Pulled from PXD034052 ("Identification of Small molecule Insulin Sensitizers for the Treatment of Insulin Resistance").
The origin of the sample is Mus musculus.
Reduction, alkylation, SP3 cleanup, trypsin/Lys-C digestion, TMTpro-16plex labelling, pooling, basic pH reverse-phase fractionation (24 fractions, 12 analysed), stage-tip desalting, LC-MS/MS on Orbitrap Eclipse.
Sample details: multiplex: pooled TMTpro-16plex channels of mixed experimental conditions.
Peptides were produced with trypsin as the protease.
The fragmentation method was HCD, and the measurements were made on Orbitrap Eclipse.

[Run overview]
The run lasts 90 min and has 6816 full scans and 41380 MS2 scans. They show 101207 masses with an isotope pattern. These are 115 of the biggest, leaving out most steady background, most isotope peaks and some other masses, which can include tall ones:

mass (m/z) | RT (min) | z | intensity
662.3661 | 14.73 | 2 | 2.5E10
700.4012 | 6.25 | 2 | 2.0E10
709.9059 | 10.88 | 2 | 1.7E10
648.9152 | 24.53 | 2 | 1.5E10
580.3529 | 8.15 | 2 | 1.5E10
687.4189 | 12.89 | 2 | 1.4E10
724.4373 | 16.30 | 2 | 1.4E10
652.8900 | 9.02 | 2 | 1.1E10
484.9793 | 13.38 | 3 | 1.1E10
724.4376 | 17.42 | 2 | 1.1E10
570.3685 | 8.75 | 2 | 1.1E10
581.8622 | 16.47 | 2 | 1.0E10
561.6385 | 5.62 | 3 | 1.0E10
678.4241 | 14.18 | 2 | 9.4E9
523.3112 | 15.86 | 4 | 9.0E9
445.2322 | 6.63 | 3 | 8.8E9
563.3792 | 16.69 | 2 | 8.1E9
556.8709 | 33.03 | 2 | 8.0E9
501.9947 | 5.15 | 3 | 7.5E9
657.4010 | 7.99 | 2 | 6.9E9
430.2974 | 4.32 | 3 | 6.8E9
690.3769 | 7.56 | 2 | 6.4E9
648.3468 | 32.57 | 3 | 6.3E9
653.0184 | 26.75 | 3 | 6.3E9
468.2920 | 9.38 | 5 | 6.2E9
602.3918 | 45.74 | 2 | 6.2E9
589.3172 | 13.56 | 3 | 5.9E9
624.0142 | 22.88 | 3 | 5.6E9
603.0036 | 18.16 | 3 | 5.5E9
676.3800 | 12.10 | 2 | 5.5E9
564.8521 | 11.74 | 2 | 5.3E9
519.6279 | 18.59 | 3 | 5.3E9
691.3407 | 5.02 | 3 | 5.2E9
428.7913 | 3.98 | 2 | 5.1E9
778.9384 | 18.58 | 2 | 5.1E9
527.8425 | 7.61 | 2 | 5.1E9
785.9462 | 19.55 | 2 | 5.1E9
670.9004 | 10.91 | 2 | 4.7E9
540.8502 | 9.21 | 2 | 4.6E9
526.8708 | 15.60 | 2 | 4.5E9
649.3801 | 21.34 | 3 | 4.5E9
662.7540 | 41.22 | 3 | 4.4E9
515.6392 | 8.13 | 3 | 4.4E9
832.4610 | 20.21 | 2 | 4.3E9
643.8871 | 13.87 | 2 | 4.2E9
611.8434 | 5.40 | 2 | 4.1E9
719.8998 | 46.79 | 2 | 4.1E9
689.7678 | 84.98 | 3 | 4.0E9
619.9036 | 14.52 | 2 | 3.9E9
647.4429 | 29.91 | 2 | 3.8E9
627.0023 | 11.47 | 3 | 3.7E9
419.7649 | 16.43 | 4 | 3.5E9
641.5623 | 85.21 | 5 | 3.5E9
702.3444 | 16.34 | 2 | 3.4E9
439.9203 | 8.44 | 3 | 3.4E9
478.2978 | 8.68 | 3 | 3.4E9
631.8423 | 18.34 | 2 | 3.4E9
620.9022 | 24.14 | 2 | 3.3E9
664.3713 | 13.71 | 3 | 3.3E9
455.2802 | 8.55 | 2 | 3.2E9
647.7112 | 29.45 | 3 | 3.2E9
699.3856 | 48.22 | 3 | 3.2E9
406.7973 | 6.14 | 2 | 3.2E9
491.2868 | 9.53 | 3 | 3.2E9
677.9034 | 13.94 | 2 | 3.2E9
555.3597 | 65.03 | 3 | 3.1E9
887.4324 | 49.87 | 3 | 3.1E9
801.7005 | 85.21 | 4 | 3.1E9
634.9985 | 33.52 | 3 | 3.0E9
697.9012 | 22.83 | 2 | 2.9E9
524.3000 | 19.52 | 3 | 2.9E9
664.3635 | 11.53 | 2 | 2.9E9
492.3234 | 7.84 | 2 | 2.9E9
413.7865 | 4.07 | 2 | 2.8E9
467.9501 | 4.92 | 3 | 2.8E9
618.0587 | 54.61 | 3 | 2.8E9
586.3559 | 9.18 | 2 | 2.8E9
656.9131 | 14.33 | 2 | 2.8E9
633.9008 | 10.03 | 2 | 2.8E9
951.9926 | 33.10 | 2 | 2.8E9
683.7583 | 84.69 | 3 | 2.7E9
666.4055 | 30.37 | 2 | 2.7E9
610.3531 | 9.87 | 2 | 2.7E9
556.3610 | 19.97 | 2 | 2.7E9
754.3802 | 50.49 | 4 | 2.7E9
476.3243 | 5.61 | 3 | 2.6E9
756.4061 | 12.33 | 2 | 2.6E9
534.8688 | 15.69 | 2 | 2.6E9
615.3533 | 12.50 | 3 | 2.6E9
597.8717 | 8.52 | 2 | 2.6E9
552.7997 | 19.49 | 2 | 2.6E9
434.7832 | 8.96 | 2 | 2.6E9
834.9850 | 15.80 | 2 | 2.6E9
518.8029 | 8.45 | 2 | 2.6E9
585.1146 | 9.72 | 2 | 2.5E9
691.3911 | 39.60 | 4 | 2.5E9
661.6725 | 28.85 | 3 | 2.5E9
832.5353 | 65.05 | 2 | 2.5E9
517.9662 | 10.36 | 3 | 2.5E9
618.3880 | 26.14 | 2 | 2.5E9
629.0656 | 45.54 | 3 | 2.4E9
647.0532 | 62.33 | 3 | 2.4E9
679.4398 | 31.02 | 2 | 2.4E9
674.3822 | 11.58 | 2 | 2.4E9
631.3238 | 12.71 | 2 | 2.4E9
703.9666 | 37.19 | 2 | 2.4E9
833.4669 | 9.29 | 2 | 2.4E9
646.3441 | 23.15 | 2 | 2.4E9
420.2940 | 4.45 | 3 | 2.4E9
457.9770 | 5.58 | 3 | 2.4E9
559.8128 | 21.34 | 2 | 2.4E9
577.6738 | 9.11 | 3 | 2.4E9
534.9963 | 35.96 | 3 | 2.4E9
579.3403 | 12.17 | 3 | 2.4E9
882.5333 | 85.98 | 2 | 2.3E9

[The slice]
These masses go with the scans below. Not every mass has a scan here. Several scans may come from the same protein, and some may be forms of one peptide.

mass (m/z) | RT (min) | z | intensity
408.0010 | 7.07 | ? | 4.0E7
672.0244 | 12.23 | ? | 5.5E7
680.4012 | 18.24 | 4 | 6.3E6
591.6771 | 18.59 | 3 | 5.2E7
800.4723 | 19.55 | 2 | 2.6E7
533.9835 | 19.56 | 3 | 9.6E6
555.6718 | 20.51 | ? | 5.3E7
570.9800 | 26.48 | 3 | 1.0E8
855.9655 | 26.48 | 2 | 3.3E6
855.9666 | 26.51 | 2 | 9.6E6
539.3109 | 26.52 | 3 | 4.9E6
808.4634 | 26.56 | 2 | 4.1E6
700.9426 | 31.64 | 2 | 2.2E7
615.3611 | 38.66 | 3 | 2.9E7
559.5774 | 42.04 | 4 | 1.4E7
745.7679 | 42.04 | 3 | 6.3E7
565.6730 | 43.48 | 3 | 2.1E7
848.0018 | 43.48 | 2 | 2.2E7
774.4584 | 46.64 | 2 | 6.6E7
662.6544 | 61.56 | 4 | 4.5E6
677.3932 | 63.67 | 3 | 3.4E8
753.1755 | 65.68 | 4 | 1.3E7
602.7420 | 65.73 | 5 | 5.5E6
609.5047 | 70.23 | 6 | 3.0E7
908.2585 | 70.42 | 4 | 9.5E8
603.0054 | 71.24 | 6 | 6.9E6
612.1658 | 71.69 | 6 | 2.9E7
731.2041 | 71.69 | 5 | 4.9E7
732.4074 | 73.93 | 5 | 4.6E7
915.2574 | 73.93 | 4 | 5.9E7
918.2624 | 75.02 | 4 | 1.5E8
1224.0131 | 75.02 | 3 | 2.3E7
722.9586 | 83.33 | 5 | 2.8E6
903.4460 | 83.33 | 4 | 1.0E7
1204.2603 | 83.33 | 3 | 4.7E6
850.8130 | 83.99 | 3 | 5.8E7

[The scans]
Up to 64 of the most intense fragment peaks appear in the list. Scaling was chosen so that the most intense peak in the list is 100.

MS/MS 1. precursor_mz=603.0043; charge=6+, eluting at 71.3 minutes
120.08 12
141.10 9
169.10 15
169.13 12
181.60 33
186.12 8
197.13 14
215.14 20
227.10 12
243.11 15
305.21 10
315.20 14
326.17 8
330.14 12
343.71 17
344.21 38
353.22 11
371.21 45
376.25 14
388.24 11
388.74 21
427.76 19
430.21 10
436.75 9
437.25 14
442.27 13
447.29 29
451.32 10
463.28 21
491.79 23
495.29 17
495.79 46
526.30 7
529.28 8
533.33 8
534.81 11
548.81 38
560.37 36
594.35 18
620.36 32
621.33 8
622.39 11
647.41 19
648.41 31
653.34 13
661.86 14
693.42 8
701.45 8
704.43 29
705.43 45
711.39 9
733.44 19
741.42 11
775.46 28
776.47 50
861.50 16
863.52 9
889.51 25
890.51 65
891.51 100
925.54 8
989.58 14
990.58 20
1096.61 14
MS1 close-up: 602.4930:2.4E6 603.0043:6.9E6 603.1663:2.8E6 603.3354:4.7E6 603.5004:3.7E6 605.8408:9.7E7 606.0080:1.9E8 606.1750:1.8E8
What it could be:
* (tmtpro)-HIADLAGNPEVILPVPAFNVIN(-nh3)GGSHAGNK(tmtpro) (0.30)
* (tmtpro)-HIADLAGNPEVILPVPAFN(-nh3)VINGGSHAGNK(tmtpro) (0.05)
Interpreted peaks for the first candidate: immonium F (120.08) | internal AGN (243.11) | cleaved tag (305.21) | internal PEV (326.17) | b4^2+ (371.21) | b5^2+ (427.76) | internal PAFN (430.21) | b1 (442.27) | y1 (451.32) | b6^2+ (463.28) | b7^2+ (491.79) | internal PAFNV (529.28) | b8^2+ (548.81) | y10^2+ (621.33) | y3 (622.39) | b10-NH3^2+ (653.34) | b10^2+ (661.86) | y4 (693.42) | b11^2+ (711.39) | b4 (741.42) | b6 (925.54) | b8 (1096.61)

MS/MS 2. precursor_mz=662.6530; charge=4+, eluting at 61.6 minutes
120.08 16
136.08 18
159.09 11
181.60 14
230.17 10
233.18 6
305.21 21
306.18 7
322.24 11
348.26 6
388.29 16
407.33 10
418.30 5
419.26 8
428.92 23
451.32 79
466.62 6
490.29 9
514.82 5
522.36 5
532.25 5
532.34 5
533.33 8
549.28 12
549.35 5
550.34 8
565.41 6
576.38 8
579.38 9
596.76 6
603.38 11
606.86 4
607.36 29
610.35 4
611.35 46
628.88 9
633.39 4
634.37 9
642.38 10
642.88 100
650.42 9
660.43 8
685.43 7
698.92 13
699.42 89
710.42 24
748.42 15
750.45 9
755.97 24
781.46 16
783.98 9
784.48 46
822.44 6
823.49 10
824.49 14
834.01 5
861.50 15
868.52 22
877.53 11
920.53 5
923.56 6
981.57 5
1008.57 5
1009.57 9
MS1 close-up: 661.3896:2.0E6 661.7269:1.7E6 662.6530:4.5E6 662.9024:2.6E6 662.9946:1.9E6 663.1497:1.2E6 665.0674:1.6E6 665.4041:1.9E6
What it could be:
* (tmtpro)-SK(tmtpro)FGANAILGVSLAVC(cam)K(tmtpro) (0.99)
Interpreted peaks: immonium F (120.08) | cleaved tag (305.21) | y2^2+ (306.18) | y1 (451.32) | b4^2+ (514.82) | b5^2+ (550.34) | b6^2+ (607.36) | y2 (611.35) | b7-NH3^2+ (634.37) | b7^2+ (642.88) | b8^2+ (699.42) | y3 (710.42) | b9^2+ (755.97) | y4 (781.46) | b10^2+ (784.48) | b11^2+ (834.01) | b12-H2O^2+ (868.52) | b12^2+ (877.53) | y6 (981.57)
Probably co-isolated: (tmtpro)-NISELFYYAQK(tmtpro) (3+), giving b2 (532.34) | y2 (579.38) | y3 (650.42) | b4 (748.42) | b5 (861.50) | b6 (1008.57)

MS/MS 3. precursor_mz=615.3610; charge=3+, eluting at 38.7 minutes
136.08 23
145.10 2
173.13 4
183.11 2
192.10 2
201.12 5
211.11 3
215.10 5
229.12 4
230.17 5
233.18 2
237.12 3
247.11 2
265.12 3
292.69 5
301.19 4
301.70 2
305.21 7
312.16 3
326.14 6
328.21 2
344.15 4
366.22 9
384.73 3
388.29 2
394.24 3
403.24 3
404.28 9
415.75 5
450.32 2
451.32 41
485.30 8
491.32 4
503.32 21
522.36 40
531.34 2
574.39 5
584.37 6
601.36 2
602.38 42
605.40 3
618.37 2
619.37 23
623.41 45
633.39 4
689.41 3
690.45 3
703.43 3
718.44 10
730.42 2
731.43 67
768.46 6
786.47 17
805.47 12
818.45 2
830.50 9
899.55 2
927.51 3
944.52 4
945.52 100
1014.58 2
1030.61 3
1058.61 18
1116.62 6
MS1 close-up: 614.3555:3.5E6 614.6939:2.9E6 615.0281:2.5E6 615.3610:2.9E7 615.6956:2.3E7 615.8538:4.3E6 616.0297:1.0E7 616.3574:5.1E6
What it could be:
* (tmtpro)-PTVEVDLYTAK(tmtpro) (0.99)
Interpreted peaks: immonium Y (136.08) | internal TV-CO (173.13) | internal TV-H2O (183.11) | internal TV (201.12) | internal VE-H2O (211.11) | internal VD (215.10) | internal VE (229.12) | internal YT-CO (237.12) | internal YT-H2O (247.11) | internal YT (265.12) | cleaved tag (305.21) | internal EVD-H2O (326.14) | internal EVD (344.15) | y4-H2O^2+ (384.73) | y1 (451.32) | b2-H2O (485.30) | b2 (503.32) | y2 (522.36) | a3 (574.39) | b3-H2O (584.37) | b3 (602.38) | y3-H2O (605.40) | y3 (623.41) | a4 (703.43) | b4 (731.43) | y4-H2O (768.46) | y4 (786.47) | b5 (830.50) | y5 (899.55) | b6-H2O (927.51) | b6 (945.52) | y6 (1014.58) | a7 (1030.61) | b7 (1058.61)

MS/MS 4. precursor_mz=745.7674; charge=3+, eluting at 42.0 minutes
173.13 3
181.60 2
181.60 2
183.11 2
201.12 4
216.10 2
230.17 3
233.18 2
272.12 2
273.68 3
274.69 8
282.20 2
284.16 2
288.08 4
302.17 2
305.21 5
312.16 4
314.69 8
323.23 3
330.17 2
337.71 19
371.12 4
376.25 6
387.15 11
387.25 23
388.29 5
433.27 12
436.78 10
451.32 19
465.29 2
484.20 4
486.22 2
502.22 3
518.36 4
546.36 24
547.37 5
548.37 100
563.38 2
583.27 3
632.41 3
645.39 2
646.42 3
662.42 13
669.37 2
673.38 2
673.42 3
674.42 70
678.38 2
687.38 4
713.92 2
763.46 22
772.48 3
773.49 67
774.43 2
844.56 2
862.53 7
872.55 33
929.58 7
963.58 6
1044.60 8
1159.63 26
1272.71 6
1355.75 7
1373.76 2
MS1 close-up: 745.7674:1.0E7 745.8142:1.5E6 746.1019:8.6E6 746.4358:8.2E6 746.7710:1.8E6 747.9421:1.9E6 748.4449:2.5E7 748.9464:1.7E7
What it could be:
* (tmtpro)-AGIQVVGDDLTVTNPK(tmtpro) (0.99)
Interpreted peaks: internal TV-CO (173.13) | internal TV-H2O (183.11) | internal TV (201.12) | internal TN (216.10) | internal VGD (272.12) | y2^2+ (274.69) | internal TVT-H2O (284.16) | internal GDD (288.08) | internal TVT (302.17) | cleaved tag (305.21) | internal DLT-H2O (312.16) | internal DLT (330.17) | b1 (376.25) | internal VGDD (387.15) | b2 (433.27) | y1 (451.32) | a3 (518.36) | b3 (546.36) | y2 (548.37) | y3-NH3 (645.39) | a4 (646.42) | y3 (662.42) | b4 (674.42) | y4 (763.46) | b5 (773.49) | a6 (844.56) | y5 (862.53) | b6 (872.55) | b7 (929.58) | y6 (963.58) | b8 (1044.60) | b9 (1159.63) | b10 (1272.71) | b11-H2O (1355.75) | b11 (1373.76)

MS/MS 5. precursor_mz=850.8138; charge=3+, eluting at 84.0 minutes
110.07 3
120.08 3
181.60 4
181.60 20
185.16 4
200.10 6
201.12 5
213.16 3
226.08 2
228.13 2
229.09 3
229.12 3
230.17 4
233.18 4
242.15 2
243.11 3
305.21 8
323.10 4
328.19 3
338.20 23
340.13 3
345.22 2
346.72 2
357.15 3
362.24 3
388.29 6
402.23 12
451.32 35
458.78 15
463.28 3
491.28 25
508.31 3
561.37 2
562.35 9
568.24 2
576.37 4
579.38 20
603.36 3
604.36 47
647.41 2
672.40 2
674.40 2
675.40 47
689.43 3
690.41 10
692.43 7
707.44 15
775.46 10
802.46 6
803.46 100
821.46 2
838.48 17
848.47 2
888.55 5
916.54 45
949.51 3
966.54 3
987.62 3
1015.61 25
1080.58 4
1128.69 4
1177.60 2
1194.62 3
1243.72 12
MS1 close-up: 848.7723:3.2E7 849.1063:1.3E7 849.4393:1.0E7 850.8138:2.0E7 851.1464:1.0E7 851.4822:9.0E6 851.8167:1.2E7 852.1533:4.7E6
What it could be:
* (tmtpro)-GELAQLVIDLNNQMQQK(tmtpro) (0.99)
Interpreted peaks: internal LV-CO (185.16) | internal AQ (200.10) | internal ID-CO (201.12) | internal LV (213.16) | internal LN (228.13) | internal NN (229.09) | internal ID (229.12) | internal QL (242.15) | internal NQ (243.11) | cleaved tag (305.21) | internal VID (328.19) | internal NNQ (357.15) | b1 (362.24) | y1 (451.32) | a2 (463.28) | b2 (491.28) | y2-H2O (561.37) | y2-NH3 (562.35) | a3 (576.37) | y2 (579.38) | b3 (604.36) | a4 (647.41) | b4 (675.40) | y3-H2O (689.43) | y3-NH3 (690.41) | y3 (707.44) | a5 (775.46) | b5 (803.46) | y4-NH3 (821.46) | y4 (838.48) | a6 (888.55) | b6 (916.54) | y5-NH3 (949.51) | y5 (966.54) | a7 (987.62) | b7 (1015.61) | y6 (1080.58) | b8 (1128.69) | y7-NH3 (1177.60) | y7 (1194.62) | b9 (1243.72)

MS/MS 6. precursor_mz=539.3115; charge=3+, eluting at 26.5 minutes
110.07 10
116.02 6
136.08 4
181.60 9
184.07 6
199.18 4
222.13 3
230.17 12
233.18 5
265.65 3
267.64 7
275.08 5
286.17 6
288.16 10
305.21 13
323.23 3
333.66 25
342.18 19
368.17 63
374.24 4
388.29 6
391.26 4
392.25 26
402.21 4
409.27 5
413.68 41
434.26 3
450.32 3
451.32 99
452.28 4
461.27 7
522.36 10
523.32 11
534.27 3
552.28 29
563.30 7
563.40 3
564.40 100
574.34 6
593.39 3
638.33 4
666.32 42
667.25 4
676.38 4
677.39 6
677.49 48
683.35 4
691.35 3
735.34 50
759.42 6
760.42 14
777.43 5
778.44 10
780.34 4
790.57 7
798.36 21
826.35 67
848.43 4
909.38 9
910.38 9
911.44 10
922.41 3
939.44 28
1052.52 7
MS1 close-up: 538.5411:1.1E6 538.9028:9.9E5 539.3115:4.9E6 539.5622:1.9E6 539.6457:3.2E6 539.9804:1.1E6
What it could be:
* (tmtpro)-SC(cam)NC(cam)LLLK(tmtpro) (0.99)
Interpreted peaks: internal C(cam)N (275.08) | cleaved tag (305.21) | b1 (392.25) | y1 (451.32) | b2-H2O (534.27) | b2 (552.28) | y2 (564.40) | a3 (638.33) | b3 (666.32) | y3 (677.49) | y4 (790.57) | a4 (798.36) | b4 (826.35) | a5 (911.44) | b5-NH3 (922.41) | b5 (939.44) | b6 (1052.52)

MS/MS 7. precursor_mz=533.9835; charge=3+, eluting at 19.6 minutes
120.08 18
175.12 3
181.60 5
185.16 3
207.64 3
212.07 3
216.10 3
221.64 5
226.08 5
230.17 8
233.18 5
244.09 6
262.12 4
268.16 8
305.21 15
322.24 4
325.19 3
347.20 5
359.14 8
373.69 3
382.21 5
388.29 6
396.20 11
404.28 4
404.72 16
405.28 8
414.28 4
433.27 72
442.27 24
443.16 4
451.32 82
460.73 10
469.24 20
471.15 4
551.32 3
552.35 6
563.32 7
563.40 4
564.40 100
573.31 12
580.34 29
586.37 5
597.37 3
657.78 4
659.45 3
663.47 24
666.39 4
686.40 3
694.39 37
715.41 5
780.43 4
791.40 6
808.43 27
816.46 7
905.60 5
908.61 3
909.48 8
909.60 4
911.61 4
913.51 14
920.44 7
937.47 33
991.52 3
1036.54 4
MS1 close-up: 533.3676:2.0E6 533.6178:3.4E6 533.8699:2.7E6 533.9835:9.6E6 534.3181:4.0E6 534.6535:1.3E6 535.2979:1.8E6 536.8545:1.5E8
What it could be:
* (tmtpro)-QFNNEVLK(tmtpro) (0.99)
Interpreted peaks: immonium F (120.08) | internal NE-CO (216.10) | internal NE-H2O (226.08) | internal NE (244.09) | internal FN (262.12) | cleaved tag (305.21) | a1 (405.28) | b1 (433.27) | y1 (451.32) | a2 (552.35) | b2-NH3 (563.32) | y2 (564.40) | b2 (580.34) | y3 (663.47) | a3 (666.39) | b3 (694.39) | a4 (780.43) | b4-NH3 (791.40) | b4 (808.43) | a5 (909.48) | b5-NH3 (920.44) | b5 (937.47) | b6 (1036.54)

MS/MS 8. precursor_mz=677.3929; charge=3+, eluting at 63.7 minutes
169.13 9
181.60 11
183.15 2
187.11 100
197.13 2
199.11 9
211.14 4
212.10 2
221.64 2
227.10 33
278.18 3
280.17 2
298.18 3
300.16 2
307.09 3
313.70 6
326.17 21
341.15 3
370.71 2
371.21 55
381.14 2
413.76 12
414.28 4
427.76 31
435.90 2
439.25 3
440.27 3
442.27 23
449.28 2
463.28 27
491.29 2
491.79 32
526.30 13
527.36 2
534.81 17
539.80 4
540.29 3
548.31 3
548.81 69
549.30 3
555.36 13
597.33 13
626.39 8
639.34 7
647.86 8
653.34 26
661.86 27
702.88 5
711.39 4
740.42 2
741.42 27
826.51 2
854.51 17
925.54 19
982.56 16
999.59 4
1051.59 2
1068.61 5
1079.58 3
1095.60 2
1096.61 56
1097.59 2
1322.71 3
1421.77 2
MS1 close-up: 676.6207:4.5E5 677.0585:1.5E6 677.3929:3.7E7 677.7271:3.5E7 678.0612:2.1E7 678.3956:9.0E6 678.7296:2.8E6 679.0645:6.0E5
What it could be:
* (tmtpro)-HIADLAGNPEVILPVPA (0.99)
Interpreted peaks: internal PV-CO (169.13) | internal LP-CO (183.15) | y2 (187.11) | internal PV (197.13) | internal PE-CO (199.11) | internal LP (211.14) | internal NP (212.10) | b1^2+ (221.64) | internal PE (227.10) | b2^2+ (278.18) | internal IAD (300.16) | b3^2+ (313.70) | internal PEV (326.17) | internal NPE (341.15) | b4^2+ (371.21) | a1 (414.28) | b5^2+ (427.76) | internal PEVI (439.25) | b1 (442.27) | b6^2+ (463.28) | b7^2+ (491.79) | a2 (527.36) | b8-H2O^2+ (539.80) | b8-NH3^2+ (540.29) | b8^2+ (548.81) | b2 (555.36) | b9^2+ (597.33) | b3 (626.39) | b10-NH3^2+ (653.34) | b10^2+ (661.86) | b11-NH3^2+ (702.88) | b11^2+ (711.39) | b4 (741.42) | a5 (826.51) | b5 (854.51) | b6 (925.54) | b7 (982.56) | a8 (1068.61) | b8-NH3 (1079.58) | b8 (1096.61) | b10 (1322.71) | b11 (1421.77)

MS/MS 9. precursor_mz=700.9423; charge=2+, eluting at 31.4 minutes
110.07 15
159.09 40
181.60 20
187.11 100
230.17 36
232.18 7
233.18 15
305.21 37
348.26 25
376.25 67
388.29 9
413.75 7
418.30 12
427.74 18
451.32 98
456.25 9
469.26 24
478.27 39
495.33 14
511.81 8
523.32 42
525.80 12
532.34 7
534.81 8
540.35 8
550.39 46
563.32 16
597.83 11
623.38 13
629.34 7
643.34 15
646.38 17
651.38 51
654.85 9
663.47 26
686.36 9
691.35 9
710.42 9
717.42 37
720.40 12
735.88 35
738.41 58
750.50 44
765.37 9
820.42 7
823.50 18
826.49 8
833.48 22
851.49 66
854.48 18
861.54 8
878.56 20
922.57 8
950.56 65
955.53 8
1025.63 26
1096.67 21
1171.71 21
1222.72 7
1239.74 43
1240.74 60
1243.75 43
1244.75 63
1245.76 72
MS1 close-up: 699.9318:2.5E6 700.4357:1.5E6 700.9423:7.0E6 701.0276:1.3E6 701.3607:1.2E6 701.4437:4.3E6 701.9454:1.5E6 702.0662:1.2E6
What it could be:
* (tmtpro)-AFQSLVK(tmtpro) (0.98)
Interpreted peaks: cleaved tag (305.21) | a1 (348.26) | b1 (376.25) | y1 (451.32) | a2 (495.33) | b2 (523.32) | y2 (550.39) | a3 (623.38) | b3 (651.38) | y3 (663.47) | a4 (710.42) | b4-H2O (720.40) | b4 (738.41) | y4 (750.50) | a5 (823.50) | b5-H2O (833.48) | b5 (851.49) | y5-NH3 (861.54) | y5 (878.56) | a6 (922.57) | b6 (950.56) | y6 (1025.63)

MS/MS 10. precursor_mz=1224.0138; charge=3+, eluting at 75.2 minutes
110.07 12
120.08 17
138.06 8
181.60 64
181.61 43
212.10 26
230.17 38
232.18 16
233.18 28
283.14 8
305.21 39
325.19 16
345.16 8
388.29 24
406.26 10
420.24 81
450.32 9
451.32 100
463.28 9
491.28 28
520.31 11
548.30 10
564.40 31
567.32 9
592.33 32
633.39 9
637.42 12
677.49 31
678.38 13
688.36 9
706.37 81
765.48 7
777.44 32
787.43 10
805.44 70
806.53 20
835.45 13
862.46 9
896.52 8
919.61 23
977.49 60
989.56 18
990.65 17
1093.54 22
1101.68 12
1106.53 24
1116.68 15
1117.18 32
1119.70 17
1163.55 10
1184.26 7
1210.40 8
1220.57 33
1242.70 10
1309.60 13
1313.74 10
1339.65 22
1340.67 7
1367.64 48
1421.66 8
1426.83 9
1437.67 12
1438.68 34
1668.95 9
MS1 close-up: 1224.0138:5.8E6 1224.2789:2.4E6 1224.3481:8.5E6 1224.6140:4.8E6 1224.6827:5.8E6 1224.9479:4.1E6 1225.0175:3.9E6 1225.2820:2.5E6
What it could be:
* (tmtpro)-DATNVGDEGGFAPNILENK(tmtpro)EALELLK(tmtpro) (0.99)
Interpreted peaks: immonium F (120.08) | internal PN (212.10) | internal APN (283.14) | cleaved tag (305.21) | internal PNI (325.19) | b1 (420.24) | y1 (451.32) | a2 (463.28) | b2 (491.28) | y2 (564.40) | internal PNILE (567.32) | b3 (592.33) | internal K(tmtpro)EA (633.39) | y3 (677.49) | a4 (678.38) | b4-H2O (688.36) | b4 (706.37) | a5 (777.44) | b5-H2O (787.43) | b5 (805.44) | y4 (806.53) | b6 (862.46) | y5 (919.61) | b7 (977.49) | y6 (990.65) | y7-H2O (1101.68) | b8 (1106.53) | y14^2+ (1116.68) | y14^2+ isotope (1117.18) | y7 (1119.70) | b9 (1163.55) | b10 (1220.57) | a11 (1339.65) | b11 (1367.64) | b12-NH3 (1421.66) | b12 (1438.68)

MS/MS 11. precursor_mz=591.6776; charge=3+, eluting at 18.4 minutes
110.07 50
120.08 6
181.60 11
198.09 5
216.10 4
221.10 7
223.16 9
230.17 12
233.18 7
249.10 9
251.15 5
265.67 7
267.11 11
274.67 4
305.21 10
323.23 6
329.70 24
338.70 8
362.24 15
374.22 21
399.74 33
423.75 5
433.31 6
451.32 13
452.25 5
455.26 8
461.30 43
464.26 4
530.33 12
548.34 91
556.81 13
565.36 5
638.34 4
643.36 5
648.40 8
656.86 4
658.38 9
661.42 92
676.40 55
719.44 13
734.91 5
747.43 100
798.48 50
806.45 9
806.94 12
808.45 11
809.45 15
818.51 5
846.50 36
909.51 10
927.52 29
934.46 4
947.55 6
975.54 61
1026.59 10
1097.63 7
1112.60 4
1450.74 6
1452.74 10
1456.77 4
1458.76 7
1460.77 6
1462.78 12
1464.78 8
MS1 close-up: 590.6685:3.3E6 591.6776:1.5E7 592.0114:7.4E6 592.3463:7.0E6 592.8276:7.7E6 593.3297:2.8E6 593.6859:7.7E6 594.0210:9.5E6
What it could be:
* (tmtpro)-GVSQAVEHIN(-nh3)K(tmtpro) (0.50)
Interpreted peaks: immonium H (110.07) | internal SQ-H2O (198.09) | internal SQ (216.10) | internal HI-CO (223.16) | internal EH-H2O (249.10) | internal HI (251.15) | internal EH (267.11) | y2^2+ (274.67) | cleaved tag (305.21) | b1 (362.24) | y4^2+ (399.74) | a2 (433.31) | y1 (451.32) | y5-H2O^2+ (455.26) | b2 (461.30) | y5^2+ (464.26) | b3-H2O (530.33) | b3 (548.34) | b8^2+ (556.81) | a4 (648.40) | y9^2+ (656.86) | b4-H2O (658.38) | y3 (661.42) | b4 (676.40) | a5 (719.44) | b5 (747.43) | y4 (798.48) | a6 (818.51) | b6 (846.50) | y5-H2O (909.51) | y5 (927.52) | a7 (947.55) | b7 (975.54) | y6 (1026.59) | y7 (1097.63) | b8 (1112.60)

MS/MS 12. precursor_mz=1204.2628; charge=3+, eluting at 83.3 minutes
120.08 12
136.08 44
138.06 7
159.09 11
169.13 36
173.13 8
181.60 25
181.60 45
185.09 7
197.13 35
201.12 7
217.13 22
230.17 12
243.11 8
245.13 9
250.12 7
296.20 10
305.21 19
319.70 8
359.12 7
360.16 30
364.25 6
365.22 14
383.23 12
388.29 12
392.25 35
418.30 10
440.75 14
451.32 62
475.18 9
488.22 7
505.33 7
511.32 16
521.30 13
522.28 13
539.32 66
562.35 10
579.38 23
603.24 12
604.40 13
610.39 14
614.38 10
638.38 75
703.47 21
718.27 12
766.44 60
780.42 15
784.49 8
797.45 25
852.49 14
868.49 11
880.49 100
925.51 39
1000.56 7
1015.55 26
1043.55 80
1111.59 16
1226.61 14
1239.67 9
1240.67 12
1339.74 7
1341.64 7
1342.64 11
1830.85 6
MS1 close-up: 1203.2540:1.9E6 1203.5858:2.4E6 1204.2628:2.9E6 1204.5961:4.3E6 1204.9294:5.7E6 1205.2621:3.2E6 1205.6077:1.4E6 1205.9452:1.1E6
What it could be:
* (tmtpro)-SFVQNYPVVSIEDPFDQDDWGAW(diox)QK(tmtpro) (0.90)
Interpreted peaks: immonium F (120.08) | immonium Y (136.08) | immonium W (159.09) | internal PV-CO (169.13) | internal SI-CO (173.13) | internal PV (197.13) | internal SI (201.12) | internal PF-CO (217.13) | internal QN (243.11) | internal PF (245.13) | internal PVV (296.20) | cleaved tag (305.21) | internal DQD (359.12) | internal DPF (360.16) | a1 (364.25) | internal PVVS (383.23) | b1 (392.25) | y1 (451.32) | internal DPFD (475.18) | internal PFDQ (488.22) | a2 (511.32) | b2-H2O (521.30) | b2 (539.32) | y2-NH3 (562.35) | y2 (579.38) | internal PFDQD (603.24) | a3 (610.39) | b3 (638.38) | internal PFDQDD (718.27) | b4 (766.44) | y3-NH3 (780.42) | y3 (797.45) | a5 (852.49) | y4 (868.49) | b5 (880.49) | y5 (925.51) | a6 (1015.55) | b6 (1043.55) | y6 (1111.59) | y7 (1226.61) | b8 (1239.67) | b8 isotope (1240.67) | y8 (1341.64) | y8 isotope (1342.64)

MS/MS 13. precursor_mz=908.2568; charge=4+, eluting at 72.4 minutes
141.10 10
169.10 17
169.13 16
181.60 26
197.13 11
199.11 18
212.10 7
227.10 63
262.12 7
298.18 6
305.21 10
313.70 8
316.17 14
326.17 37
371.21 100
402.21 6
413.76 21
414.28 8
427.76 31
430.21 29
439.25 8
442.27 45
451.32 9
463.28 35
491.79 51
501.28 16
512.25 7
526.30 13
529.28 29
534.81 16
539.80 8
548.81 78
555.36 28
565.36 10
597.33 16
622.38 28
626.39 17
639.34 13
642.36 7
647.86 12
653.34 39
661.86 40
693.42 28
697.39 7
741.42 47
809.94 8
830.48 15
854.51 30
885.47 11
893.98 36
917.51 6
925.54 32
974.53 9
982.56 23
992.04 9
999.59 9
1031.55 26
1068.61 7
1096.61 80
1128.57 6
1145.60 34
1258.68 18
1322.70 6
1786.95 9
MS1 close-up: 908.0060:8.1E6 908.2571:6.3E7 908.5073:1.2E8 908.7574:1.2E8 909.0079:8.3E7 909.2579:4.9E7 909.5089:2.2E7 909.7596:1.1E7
Against scan 8, this peptide measures about 1599.84 Da heavier. The peaks in common include scan 8's b6^2+, b7, b7^2+, b8, b8^2+, b9^2+, b10 and b10^2+. Moved by the same mass: that scan's y2 to 1786.95 (y15 here).
What it could be:
* (tmtpro)-HIADLAGNPEVILPVPAFNVINGGSHAGNK(tmtpro) (0.99)
Interpreted peaks: internal PA-CO (141.10) | internal PA (169.10) | internal PV-CO (169.13) | internal PV (197.13) | internal PE-CO (199.11) | internal NP (212.10) | internal PE (227.10) | internal FN (262.12) | cleaved tag (305.21) | b3^2+ (313.70) | internal PAF (316.17) | internal PEV (326.17) | b4^2+ (371.21) | a1 (414.28) | b5^2+ (427.76) | internal PAFN (430.21) | internal PEVI (439.25) | b1 (442.27) | y1 (451.32) | b6^2+ (463.28) | b7^2+ (491.79) | internal PAFNV (529.28) | b8-H2O^2+ (539.80) | b8^2+ (548.81) | b2 (555.36) | y2 (565.36) | b9^2+ (597.33) | y3 (622.38) | b3 (626.39) | internal PAFNVI (642.36) | b10-NH3^2+ (653.34) | b10^2+ (661.86) | y4 (693.42) | b4 (741.42) | y13^2+ (809.94) | y5 (830.48) | b5 (854.51) | y15-NH3^2+ (885.47) | y15^2+ (893.98) | y6 (917.51) | b6 (925.54) | y7 (974.53) | b7 (982.56) | y17^2+ (992.04) | y8 (1031.55) | a8 (1068.61) | b8 (1096.61) | y9-NH3 (1128.57) | y9 (1145.60) | y10 (1258.68) | b10 (1322.70) | y15 (1786.95)

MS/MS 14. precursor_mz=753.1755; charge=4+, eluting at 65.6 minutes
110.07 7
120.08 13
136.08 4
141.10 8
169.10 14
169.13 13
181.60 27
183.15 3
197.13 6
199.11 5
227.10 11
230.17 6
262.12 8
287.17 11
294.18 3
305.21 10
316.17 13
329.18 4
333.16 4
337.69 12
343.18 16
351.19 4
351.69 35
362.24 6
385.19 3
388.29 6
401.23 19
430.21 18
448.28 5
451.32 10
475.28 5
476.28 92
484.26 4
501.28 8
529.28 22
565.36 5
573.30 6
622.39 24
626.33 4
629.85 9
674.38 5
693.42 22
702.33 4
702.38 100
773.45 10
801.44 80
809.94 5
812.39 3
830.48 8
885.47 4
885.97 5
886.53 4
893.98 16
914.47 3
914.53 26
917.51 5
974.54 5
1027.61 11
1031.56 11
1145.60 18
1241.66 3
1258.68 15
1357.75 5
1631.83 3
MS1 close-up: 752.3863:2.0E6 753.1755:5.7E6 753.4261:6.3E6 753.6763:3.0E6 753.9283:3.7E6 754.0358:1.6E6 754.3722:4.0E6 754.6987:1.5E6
Relative to scan 13, this peptide measures about 620.33 Da lighter. Recurring here: that scan's y5, y6, y7, y8, y9, y10, y13^2+ and y15^2+. Moved by the same mass: that scan's b7 to 362.24 (b1 here), b8 to 476.28 (b2 here), b10 to 702.38 (b4 here).
What it could be:
* (tmtpro)-GNPEVILPVPAFNVINGGSHAGNK(tmtpro) (0.99)
Interpreted peaks: immonium H (110.07) | immonium F (120.08) | internal PA-CO (141.10) | internal PA (169.10) | internal PV-CO (169.13) | internal PV (197.13) | internal PE-CO (199.11) | internal PE (227.10) | internal FN (262.12) | internal PVP (294.18) | cleaved tag (305.21) | internal PAF (316.17) | internal AFN (333.16) | b1 (362.24) | internal PAFN (430.21) | a2 (448.28) | y1 (451.32) | b2 (476.28) | internal PAFNV (529.28) | y2 (565.36) | y9^2+ (573.30) | y3 (622.39) | internal PVPAFN (626.33) | y10^2+ (629.85) | a4 (674.38) | y4 (693.42) | b4 (702.38) | a5 (773.45) | b5 (801.44) | y13^2+ (809.94) | y5 (830.48) | y15-NH3^2+ (885.47) | y15-NH3^2+ isotope (885.97) | a6 (886.53) | y15^2+ (893.98) | b6 (914.53) | y6 (917.51) | y7 (974.54) | b7 (1027.61) | y8 (1031.56) | y9 (1145.60) | y10-NH3 (1241.66) | y10 (1258.68) | y11 (1357.75)

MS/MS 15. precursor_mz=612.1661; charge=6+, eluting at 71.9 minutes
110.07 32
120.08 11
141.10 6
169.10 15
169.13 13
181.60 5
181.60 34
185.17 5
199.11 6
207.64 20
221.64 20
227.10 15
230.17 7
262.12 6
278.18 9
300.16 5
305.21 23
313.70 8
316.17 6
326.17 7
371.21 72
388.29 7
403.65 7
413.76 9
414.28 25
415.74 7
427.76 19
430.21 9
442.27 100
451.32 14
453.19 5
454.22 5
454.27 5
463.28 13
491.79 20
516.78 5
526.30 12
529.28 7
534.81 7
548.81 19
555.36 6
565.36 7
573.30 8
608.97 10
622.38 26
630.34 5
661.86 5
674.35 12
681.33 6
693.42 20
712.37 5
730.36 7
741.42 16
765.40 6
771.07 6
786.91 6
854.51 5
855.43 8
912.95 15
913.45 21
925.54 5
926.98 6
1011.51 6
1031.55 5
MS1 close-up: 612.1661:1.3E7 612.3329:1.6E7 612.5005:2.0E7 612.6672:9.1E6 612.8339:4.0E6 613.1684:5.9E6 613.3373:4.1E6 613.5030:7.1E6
What it could be: no reliable match

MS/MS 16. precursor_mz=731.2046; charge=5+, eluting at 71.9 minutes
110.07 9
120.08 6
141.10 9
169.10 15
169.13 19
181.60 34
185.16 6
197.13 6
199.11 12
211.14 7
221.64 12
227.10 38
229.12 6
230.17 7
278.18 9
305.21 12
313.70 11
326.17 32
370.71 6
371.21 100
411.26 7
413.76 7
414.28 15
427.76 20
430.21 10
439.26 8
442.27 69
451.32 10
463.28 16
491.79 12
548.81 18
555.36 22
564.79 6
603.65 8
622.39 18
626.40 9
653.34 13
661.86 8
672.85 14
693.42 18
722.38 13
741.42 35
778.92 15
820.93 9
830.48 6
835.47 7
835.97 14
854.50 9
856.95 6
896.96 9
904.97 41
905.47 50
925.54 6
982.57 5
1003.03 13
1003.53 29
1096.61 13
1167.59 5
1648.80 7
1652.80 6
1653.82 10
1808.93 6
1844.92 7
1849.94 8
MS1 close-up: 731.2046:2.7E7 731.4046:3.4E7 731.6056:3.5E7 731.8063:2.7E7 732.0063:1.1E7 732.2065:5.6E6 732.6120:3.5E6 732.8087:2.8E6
What it could be: unidentified

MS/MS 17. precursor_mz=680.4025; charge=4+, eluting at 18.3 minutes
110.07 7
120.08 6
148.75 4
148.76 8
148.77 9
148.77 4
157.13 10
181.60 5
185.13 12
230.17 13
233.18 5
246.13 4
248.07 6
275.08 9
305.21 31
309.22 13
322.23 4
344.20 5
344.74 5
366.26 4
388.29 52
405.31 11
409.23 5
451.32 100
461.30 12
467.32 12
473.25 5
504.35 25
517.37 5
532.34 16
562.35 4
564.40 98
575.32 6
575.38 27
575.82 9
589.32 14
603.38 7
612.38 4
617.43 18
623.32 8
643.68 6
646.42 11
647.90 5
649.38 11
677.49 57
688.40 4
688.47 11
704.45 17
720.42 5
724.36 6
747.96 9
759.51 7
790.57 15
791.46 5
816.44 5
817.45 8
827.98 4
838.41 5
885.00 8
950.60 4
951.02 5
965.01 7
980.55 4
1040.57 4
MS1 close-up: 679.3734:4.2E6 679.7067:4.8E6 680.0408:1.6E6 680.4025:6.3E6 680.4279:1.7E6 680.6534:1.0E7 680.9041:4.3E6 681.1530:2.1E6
Against scan 6, the neutral mass is about 1102.67 Da heavier. The peaks in common include that scan's y1, y2, y3 and y4.
What it could be:
* IAK(tmtpro)AASEK(tmtpro)SC(cam)NC(cam)LLLK(tmtpro) (0.99)
Interpreted peaks: a2 (157.13) | b2 (185.13) | internal SC(cam) (248.07) | internal C(cam)N (275.08) | cleaved tag (305.21) | b3^2+ (309.22) | b4^2+ (344.74) | y1 (451.32) | internal AK(tmtpro) (504.35) | internal EK(tmtpro) (562.35) | y2 (564.40) | internal AK(tmtpro)A (575.38) | b3 (617.43) | b12^3+ (643.68) | internal AK(tmtpro)AA (646.42) | internal SEK(tmtpro) (649.38) | y3 (677.49) | b4 (688.47) | b8^2+ (704.45) | internal ASEK(tmtpro) (720.42) | b9^2+ (747.96) | b5 (759.51) | y4 (790.57) | b10^2+ (827.98) | b11^2+ (885.00) | y5 (950.60) | b12^2+ (965.01) | y11^2+ (980.55)

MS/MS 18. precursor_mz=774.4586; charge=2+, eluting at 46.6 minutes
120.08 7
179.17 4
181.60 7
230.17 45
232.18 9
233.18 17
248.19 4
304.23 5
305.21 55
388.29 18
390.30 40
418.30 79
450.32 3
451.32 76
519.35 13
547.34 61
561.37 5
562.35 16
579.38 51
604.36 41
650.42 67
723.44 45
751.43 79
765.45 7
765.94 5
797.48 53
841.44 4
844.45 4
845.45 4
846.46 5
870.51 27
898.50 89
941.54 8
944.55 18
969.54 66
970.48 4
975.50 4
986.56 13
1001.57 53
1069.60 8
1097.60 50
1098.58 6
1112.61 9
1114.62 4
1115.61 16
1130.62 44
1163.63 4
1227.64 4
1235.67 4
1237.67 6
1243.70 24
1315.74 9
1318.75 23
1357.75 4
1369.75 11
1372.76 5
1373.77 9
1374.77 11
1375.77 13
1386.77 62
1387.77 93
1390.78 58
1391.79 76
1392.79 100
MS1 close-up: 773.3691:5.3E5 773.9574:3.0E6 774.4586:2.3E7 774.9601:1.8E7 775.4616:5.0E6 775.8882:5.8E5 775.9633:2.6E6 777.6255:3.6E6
What it could be:
* (tmtpro)-LEGFFAQK(tmtpro) (0.99)
Interpreted peaks: immonium F (120.08) | cleaved tag (305.21) | a1 (390.30) | b1 (418.30) | y1 (451.32) | a2 (519.35) | b2 (547.34) | y2-H2O (561.37) | y2-NH3 (562.35) | y2 (579.38) | b3 (604.36) | y3 (650.42) | a4 (723.44) | b4 (751.43) | precursor-H2O^2+ (765.45) | precursor-NH3^2+ (765.94) | y4 (797.48) | a5 (870.51) | b5 (898.50) | a6 (941.54) | y5 (944.55) | b6 (969.54) | y6 (1001.57) | a7 (1069.60) | b7 (1097.60) | y7-H2O (1112.61) | y7 (1130.62)

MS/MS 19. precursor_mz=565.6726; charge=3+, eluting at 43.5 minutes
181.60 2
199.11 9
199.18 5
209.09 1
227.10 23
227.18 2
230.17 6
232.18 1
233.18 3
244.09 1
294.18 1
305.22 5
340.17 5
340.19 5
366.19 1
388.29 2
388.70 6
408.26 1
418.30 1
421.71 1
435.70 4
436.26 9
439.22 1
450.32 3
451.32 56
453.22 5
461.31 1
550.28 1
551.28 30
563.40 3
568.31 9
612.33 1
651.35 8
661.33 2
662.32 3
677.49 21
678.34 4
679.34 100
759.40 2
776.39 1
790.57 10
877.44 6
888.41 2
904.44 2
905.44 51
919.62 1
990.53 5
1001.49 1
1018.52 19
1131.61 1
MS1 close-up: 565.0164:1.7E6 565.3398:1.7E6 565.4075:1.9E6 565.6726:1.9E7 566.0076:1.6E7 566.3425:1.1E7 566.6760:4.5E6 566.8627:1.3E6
What it could be:
* (tmtpro)-MDQPELILK(tmtpro) (0.99)
Interpreted peaks: internal PE-CO (199.11) | internal LI-CO (199.18) | internal PE-H2O (209.09) | internal PE (227.10) | internal LI (227.18) | internal DQ (244.09) | cleaved tag (305.22) | internal PEL (340.19) | a1 (408.26) | b1 (436.26) | y1 (451.32) | b2 (551.28) | a3 (651.35) | b3-H2O (661.33) | b3-NH3 (662.32) | y3 (677.49) | b3 (679.34) | b4 (776.39) | y4 (790.57) | a5 (877.44) | b5-NH3 (888.41) | b5 (905.44) | y5 (919.62) | a6 (990.53) | b6-NH3 (1001.49) | b6 (1018.52) | b7 (1131.61)

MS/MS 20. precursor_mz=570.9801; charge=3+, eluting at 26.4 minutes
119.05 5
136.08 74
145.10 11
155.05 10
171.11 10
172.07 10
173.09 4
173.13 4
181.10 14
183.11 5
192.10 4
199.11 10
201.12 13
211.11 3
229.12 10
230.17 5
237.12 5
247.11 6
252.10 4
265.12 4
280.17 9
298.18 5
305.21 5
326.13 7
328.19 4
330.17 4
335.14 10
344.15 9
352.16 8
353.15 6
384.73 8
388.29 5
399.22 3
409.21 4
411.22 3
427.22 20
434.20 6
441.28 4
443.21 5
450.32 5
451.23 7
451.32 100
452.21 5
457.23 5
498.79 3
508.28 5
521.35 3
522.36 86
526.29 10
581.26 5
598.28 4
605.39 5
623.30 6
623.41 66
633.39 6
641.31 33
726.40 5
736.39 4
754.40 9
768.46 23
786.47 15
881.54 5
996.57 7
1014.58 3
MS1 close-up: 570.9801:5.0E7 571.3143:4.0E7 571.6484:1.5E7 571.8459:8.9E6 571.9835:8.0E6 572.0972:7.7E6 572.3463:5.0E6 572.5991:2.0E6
Relative to scan 3, this peptide measures about 133.14 Da lighter. Shared peaks include scan 3's y1, y2, y3, y4 and y6. Moved by the same mass: that scan's b4 to 598.28 (b6 here).
What it could be:
* GNPTVEVDLYTAK(tmtpro) (0.99)
Interpreted peaks: immonium Y (136.08) | internal TA-CO (145.10) | b2-NH3 (155.05) | internal PT-CO (171.11) | b2 (172.07) | internal TA (173.09) | internal TV-CO (173.13) | internal PT-H2O (181.10) | internal TV-H2O (183.11) | internal PT (199.11) | internal TV (201.12) | internal VE-H2O (211.11) | internal VE (229.12) | internal YT-CO (237.12) | internal YT-H2O (247.11) | b3-NH3 (252.10) | internal YT (265.12) | internal PTV-H2O (280.17) | internal PTV (298.18) | cleaved tag (305.21) | internal EVD-H2O (326.13) | internal VEV (328.19) | internal TVE (330.17) | internal EVD (344.15) | b4-H2O (352.16) | b4-NH3 (353.15) | y4-H2O^2+ (384.73) | internal PTVE (427.22) | y5-H2O^2+ (441.28) | internal VEVD (443.21) | b5-H2O (451.23) | y1 (451.32) | b5-NH3 (452.21) | internal EVDL (457.23) | y6-H2O^2+ (498.79) | y2 (522.36) | internal PTVEV (526.29) | b6-NH3 (581.26) | b6 (598.28) | y3-H2O (605.39) | y3 (623.41) | internal PTVEVD (641.31) | y4-H2O (768.46) | y4 (786.47) | y5-H2O (881.54) | y6-H2O (996.57) | y6 (1014.58)

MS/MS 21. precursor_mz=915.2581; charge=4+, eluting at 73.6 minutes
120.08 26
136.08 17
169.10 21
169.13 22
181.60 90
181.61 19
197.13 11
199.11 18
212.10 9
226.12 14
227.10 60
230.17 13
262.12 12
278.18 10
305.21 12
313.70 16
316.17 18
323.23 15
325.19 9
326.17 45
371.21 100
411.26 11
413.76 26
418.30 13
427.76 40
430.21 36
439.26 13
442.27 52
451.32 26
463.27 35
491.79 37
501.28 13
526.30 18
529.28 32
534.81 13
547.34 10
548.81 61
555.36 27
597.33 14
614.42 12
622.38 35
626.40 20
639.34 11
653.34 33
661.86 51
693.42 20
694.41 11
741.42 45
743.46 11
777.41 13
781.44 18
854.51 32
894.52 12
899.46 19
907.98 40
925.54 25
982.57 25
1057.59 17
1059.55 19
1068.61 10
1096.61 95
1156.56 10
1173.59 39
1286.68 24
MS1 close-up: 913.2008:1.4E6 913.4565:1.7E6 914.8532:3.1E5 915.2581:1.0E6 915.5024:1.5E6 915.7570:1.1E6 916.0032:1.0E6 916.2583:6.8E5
Against scan 13, the neutral mass is about 28.01 Da heavier. Recurring here: scan 13's b7^2+, b8, b8^2+, b9^2+, b10^2+, y1, y3 and y4. Moved by the same mass, divided by the ion's charge: that scan's y8 to 1059.55, y9 to 1173.59, y10 to 1286.68, y15^2+ to 907.98.
What it could be:
* (tmtpro)-HIADLAGNPEVILPVPAFNVINGGS(fo)HAGNK(tmtpro) (0.85)
Interpreted peaks: immonium F (120.08) | internal PA (169.10) | internal PV-CO (169.13) | internal PV (197.13) | internal PE-CO (199.11) | internal NP (212.10) | internal PE (227.10) | internal FN (262.12) | b2^2+ (278.18) | cleaved tag (305.21) | b3^2+ (313.70) | internal PAF (316.17) | internal PEV (326.17) | b4^2+ (371.21) | b5^2+ (427.76) | internal PAFN (430.21) | internal PEVI (439.26) | b1 (442.27) | y1 (451.32) | b6^2+ (463.27) | b7^2+ (491.79) | internal PAFNV (529.28) | b8^2+ (548.81) | b2 (555.36) | b9^2+ (597.33) | y3 (622.38) | b3 (626.40) | b10-NH3^2+ (653.34) | b10^2+ (661.86) | y4 (693.42) | b4 (741.42) | b5 (854.51) | y15-NH3^2+ (899.46) | y15^2+ (907.98) | b6 (925.54) | b7 (982.57) | y8 (1059.55) | a8 (1068.61) | b8 (1096.61) | y9-NH3 (1156.56) | y9 (1173.59) | y10 (1286.68)

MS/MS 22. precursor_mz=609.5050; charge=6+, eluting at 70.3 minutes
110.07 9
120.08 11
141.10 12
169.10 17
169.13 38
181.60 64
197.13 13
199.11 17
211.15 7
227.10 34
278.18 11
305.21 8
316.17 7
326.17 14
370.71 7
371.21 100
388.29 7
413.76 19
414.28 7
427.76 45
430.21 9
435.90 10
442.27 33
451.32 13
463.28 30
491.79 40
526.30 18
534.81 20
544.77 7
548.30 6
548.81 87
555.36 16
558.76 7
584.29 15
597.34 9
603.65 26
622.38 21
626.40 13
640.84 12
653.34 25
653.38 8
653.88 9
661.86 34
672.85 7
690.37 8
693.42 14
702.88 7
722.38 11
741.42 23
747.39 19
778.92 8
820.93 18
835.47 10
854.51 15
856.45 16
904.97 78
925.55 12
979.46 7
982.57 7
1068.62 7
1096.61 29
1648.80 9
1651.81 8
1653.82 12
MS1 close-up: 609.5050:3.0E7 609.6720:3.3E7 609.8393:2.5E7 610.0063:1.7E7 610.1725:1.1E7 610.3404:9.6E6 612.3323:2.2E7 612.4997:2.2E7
What it could be: no peptide assigned

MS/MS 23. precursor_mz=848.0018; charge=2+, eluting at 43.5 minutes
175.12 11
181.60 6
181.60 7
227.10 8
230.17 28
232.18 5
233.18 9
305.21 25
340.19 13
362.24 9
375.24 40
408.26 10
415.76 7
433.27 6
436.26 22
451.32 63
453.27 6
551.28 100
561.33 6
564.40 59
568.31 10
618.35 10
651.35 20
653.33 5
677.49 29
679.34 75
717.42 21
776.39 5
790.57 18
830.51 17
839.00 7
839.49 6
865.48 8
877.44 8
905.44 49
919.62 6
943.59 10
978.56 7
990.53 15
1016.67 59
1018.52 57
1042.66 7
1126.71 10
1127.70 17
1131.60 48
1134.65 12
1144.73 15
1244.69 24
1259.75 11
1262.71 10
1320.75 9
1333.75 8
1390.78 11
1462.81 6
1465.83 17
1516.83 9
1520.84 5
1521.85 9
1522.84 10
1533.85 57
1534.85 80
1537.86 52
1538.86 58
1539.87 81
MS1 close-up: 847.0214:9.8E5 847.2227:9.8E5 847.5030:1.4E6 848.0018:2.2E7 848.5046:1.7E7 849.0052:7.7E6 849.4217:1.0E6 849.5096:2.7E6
Same neutral mass as scan 19, at another charge and at about the same time. The peaks in common include that scan's b4, b5, b6, b7, y1, y3, y4 and y5.
What it could be:
* (tmtpro)-MDQPELILK(tmtpro) (0.99)
Interpreted peaks: internal PE (227.10) | cleaved tag (305.21) | internal PEL (340.19) | a1 (408.26) | b1 (436.26) | y1 (451.32) | internal PELI (453.27) | b2 (551.28) | y2 (564.40) | a3 (651.35) | y3 (677.49) | b3 (679.34) | b4 (776.39) | y4 (790.57) | precursor-H2O^2+ (839.00) | precursor-NH3^2+ (839.49) | a5 (877.44) | b5 (905.44) | y5 (919.62) | a6 (990.53) | y6 (1016.67) | b6 (1018.52) | y7-H2O (1126.71) | y7-NH3 (1127.70) | b7 (1131.60) | y7 (1144.73) | b8 (1244.69) | y8 (1259.75)
Probably co-isolated: (tmtpro)-GAQGVILVYDVTR (2+), giving y1 (175.12) | y3 (375.24) | b2 (433.27) | b3 (561.33) | b4 (618.35) | y5 (653.33) | b5 (717.42) | b6 (830.51) | y7 (865.48) | b7 (943.59) | y8 (978.56) | b8 (1042.66) | y10 (1134.65) | y11 (1262.71) | b10 (1320.75) | y12 (1333.75)

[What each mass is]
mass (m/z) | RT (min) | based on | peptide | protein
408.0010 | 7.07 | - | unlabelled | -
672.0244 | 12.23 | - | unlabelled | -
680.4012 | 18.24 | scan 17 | IAK(tmtpro)AASEK(tmtpro)SC(cam)NC(cam)LLLK(tmtpro) | Eno1
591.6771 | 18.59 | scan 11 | (tmtpro)-GVSQAVEHIN(-nh3)K(tmtpro) (only a guess) | Eno1, if the peptide is right
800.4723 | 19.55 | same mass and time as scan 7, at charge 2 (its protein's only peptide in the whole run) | (tmtpro)-QFNNEVLK(tmtpro) | Glipr2 (rests on one peptide)
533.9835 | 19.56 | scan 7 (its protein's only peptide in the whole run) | (tmtpro)-QFNNEVLK(tmtpro) | Glipr2 (rests on one peptide)
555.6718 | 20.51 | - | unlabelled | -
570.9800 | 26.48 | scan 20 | GNPTVEVDLYTAK(tmtpro) | Eno1 (or a close relative)
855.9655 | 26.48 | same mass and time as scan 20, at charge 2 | GNPTVEVDLYTAK(tmtpro) | Eno1 (or a close relative)
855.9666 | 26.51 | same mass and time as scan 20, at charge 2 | GNPTVEVDLYTAK(tmtpro) | Eno1 (or a close relative)
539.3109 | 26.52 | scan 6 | (tmtpro)-SC(cam)NC(cam)LLLK(tmtpro) | Eno1
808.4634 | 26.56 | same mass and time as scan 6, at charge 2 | (tmtpro)-SC(cam)NC(cam)LLLK(tmtpro) | Eno1
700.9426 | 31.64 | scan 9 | (tmtpro)-AFQSLVK(tmtpro) | Dnase2
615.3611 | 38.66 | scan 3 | (tmtpro)-PTVEVDLYTAK(tmtpro) | Eno1 (or a close relative)
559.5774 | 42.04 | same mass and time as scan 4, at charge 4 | (tmtpro)-AGIQVVGDDLTVTNPK(tmtpro) | Eno1
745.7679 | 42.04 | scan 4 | (tmtpro)-AGIQVVGDDLTVTNPK(tmtpro) | Eno1
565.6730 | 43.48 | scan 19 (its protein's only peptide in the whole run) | (tmtpro)-MDQPELILK(tmtpro) | Tyw1 (rests on one peptide)
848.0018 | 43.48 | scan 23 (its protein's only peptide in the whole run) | (tmtpro)-MDQPELILK(tmtpro) | Tyw1 (rests on one peptide)
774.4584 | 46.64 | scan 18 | (tmtpro)-LEGFFAQK(tmtpro) | Dnase2
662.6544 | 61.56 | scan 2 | (tmtpro)-SK(tmtpro)FGANAILGVSLAVC(cam)K(tmtpro) | Eno1 (or a close relative)
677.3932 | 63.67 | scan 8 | (tmtpro)-HIADLAGNPEVILPVPA | Eno1
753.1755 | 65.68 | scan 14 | (tmtpro)-GNPEVILPVPAFNVINGGSHAGNK(tmtpro) | Eno1
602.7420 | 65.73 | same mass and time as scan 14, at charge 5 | (tmtpro)-GNPEVILPVPAFNVINGGSHAGNK(tmtpro) | Eno1
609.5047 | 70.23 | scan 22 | unlabelled | -
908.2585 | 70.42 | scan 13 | (tmtpro)-HIADLAGNPEVILPVPAFNVINGGSHAGNK(tmtpro) | Eno1
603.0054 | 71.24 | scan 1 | (tmtpro)-HIADLAGNPEVILPVPAFNVIN(-nh3)GGSHAGNK(tmtpro) (only a guess) | Eno1, if the peptide is right
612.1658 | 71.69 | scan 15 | unlabelled | -
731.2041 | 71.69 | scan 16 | unlabelled | -
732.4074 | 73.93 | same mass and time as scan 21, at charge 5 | (tmtpro)-HIADLAGNPEVILPVPAFNVINGGS(fo)HAGNK(tmtpro) | Eno1
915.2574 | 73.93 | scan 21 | (tmtpro)-HIADLAGNPEVILPVPAFNVINGGS(fo)HAGNK(tmtpro) | Eno1
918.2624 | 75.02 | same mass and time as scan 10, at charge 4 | (tmtpro)-DATNVGDEGGFAPNILENK(tmtpro)EALELLK(tmtpro) | Eno1
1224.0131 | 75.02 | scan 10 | (tmtpro)-DATNVGDEGGFAPNILENK(tmtpro)EALELLK(tmtpro) | Eno1
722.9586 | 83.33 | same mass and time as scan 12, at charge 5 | (tmtpro)-SFVQNYPVVSIEDPFDQDDWGAW(diox)QK(tmtpro) | Eno1
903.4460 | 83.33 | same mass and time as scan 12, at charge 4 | (tmtpro)-SFVQNYPVVSIEDPFDQDDWGAW(diox)QK(tmtpro) | Eno1
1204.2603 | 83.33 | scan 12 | (tmtpro)-SFVQNYPVVSIEDPFDQDDWGAW(diox)QK(tmtpro) | Eno1
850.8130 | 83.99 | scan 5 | (tmtpro)-GELAQLVIDLNNQMQQK(tmtpro) | Atg16l1

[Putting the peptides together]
- Scans 2, 3, 4, 6, 8, 10, 12, 13, 14, 17, 20 and 21: 11 peptides of Alpha-enolase (Eno1, P17182). These scans cover residues 16-28, 104-120, 133-162, 203-228, 282-306, 311-326 and 328-343 of its 434 residues. 3 of the peptides could also come from a close relative. Scans 1 and 11 may belong here too.
- Scans 9 and 18: 2 peptides of Deoxyribonuclease-2-alpha (Dnase2, P56542). These scans cover residues 188-195 and 338-344 of its 353 residues.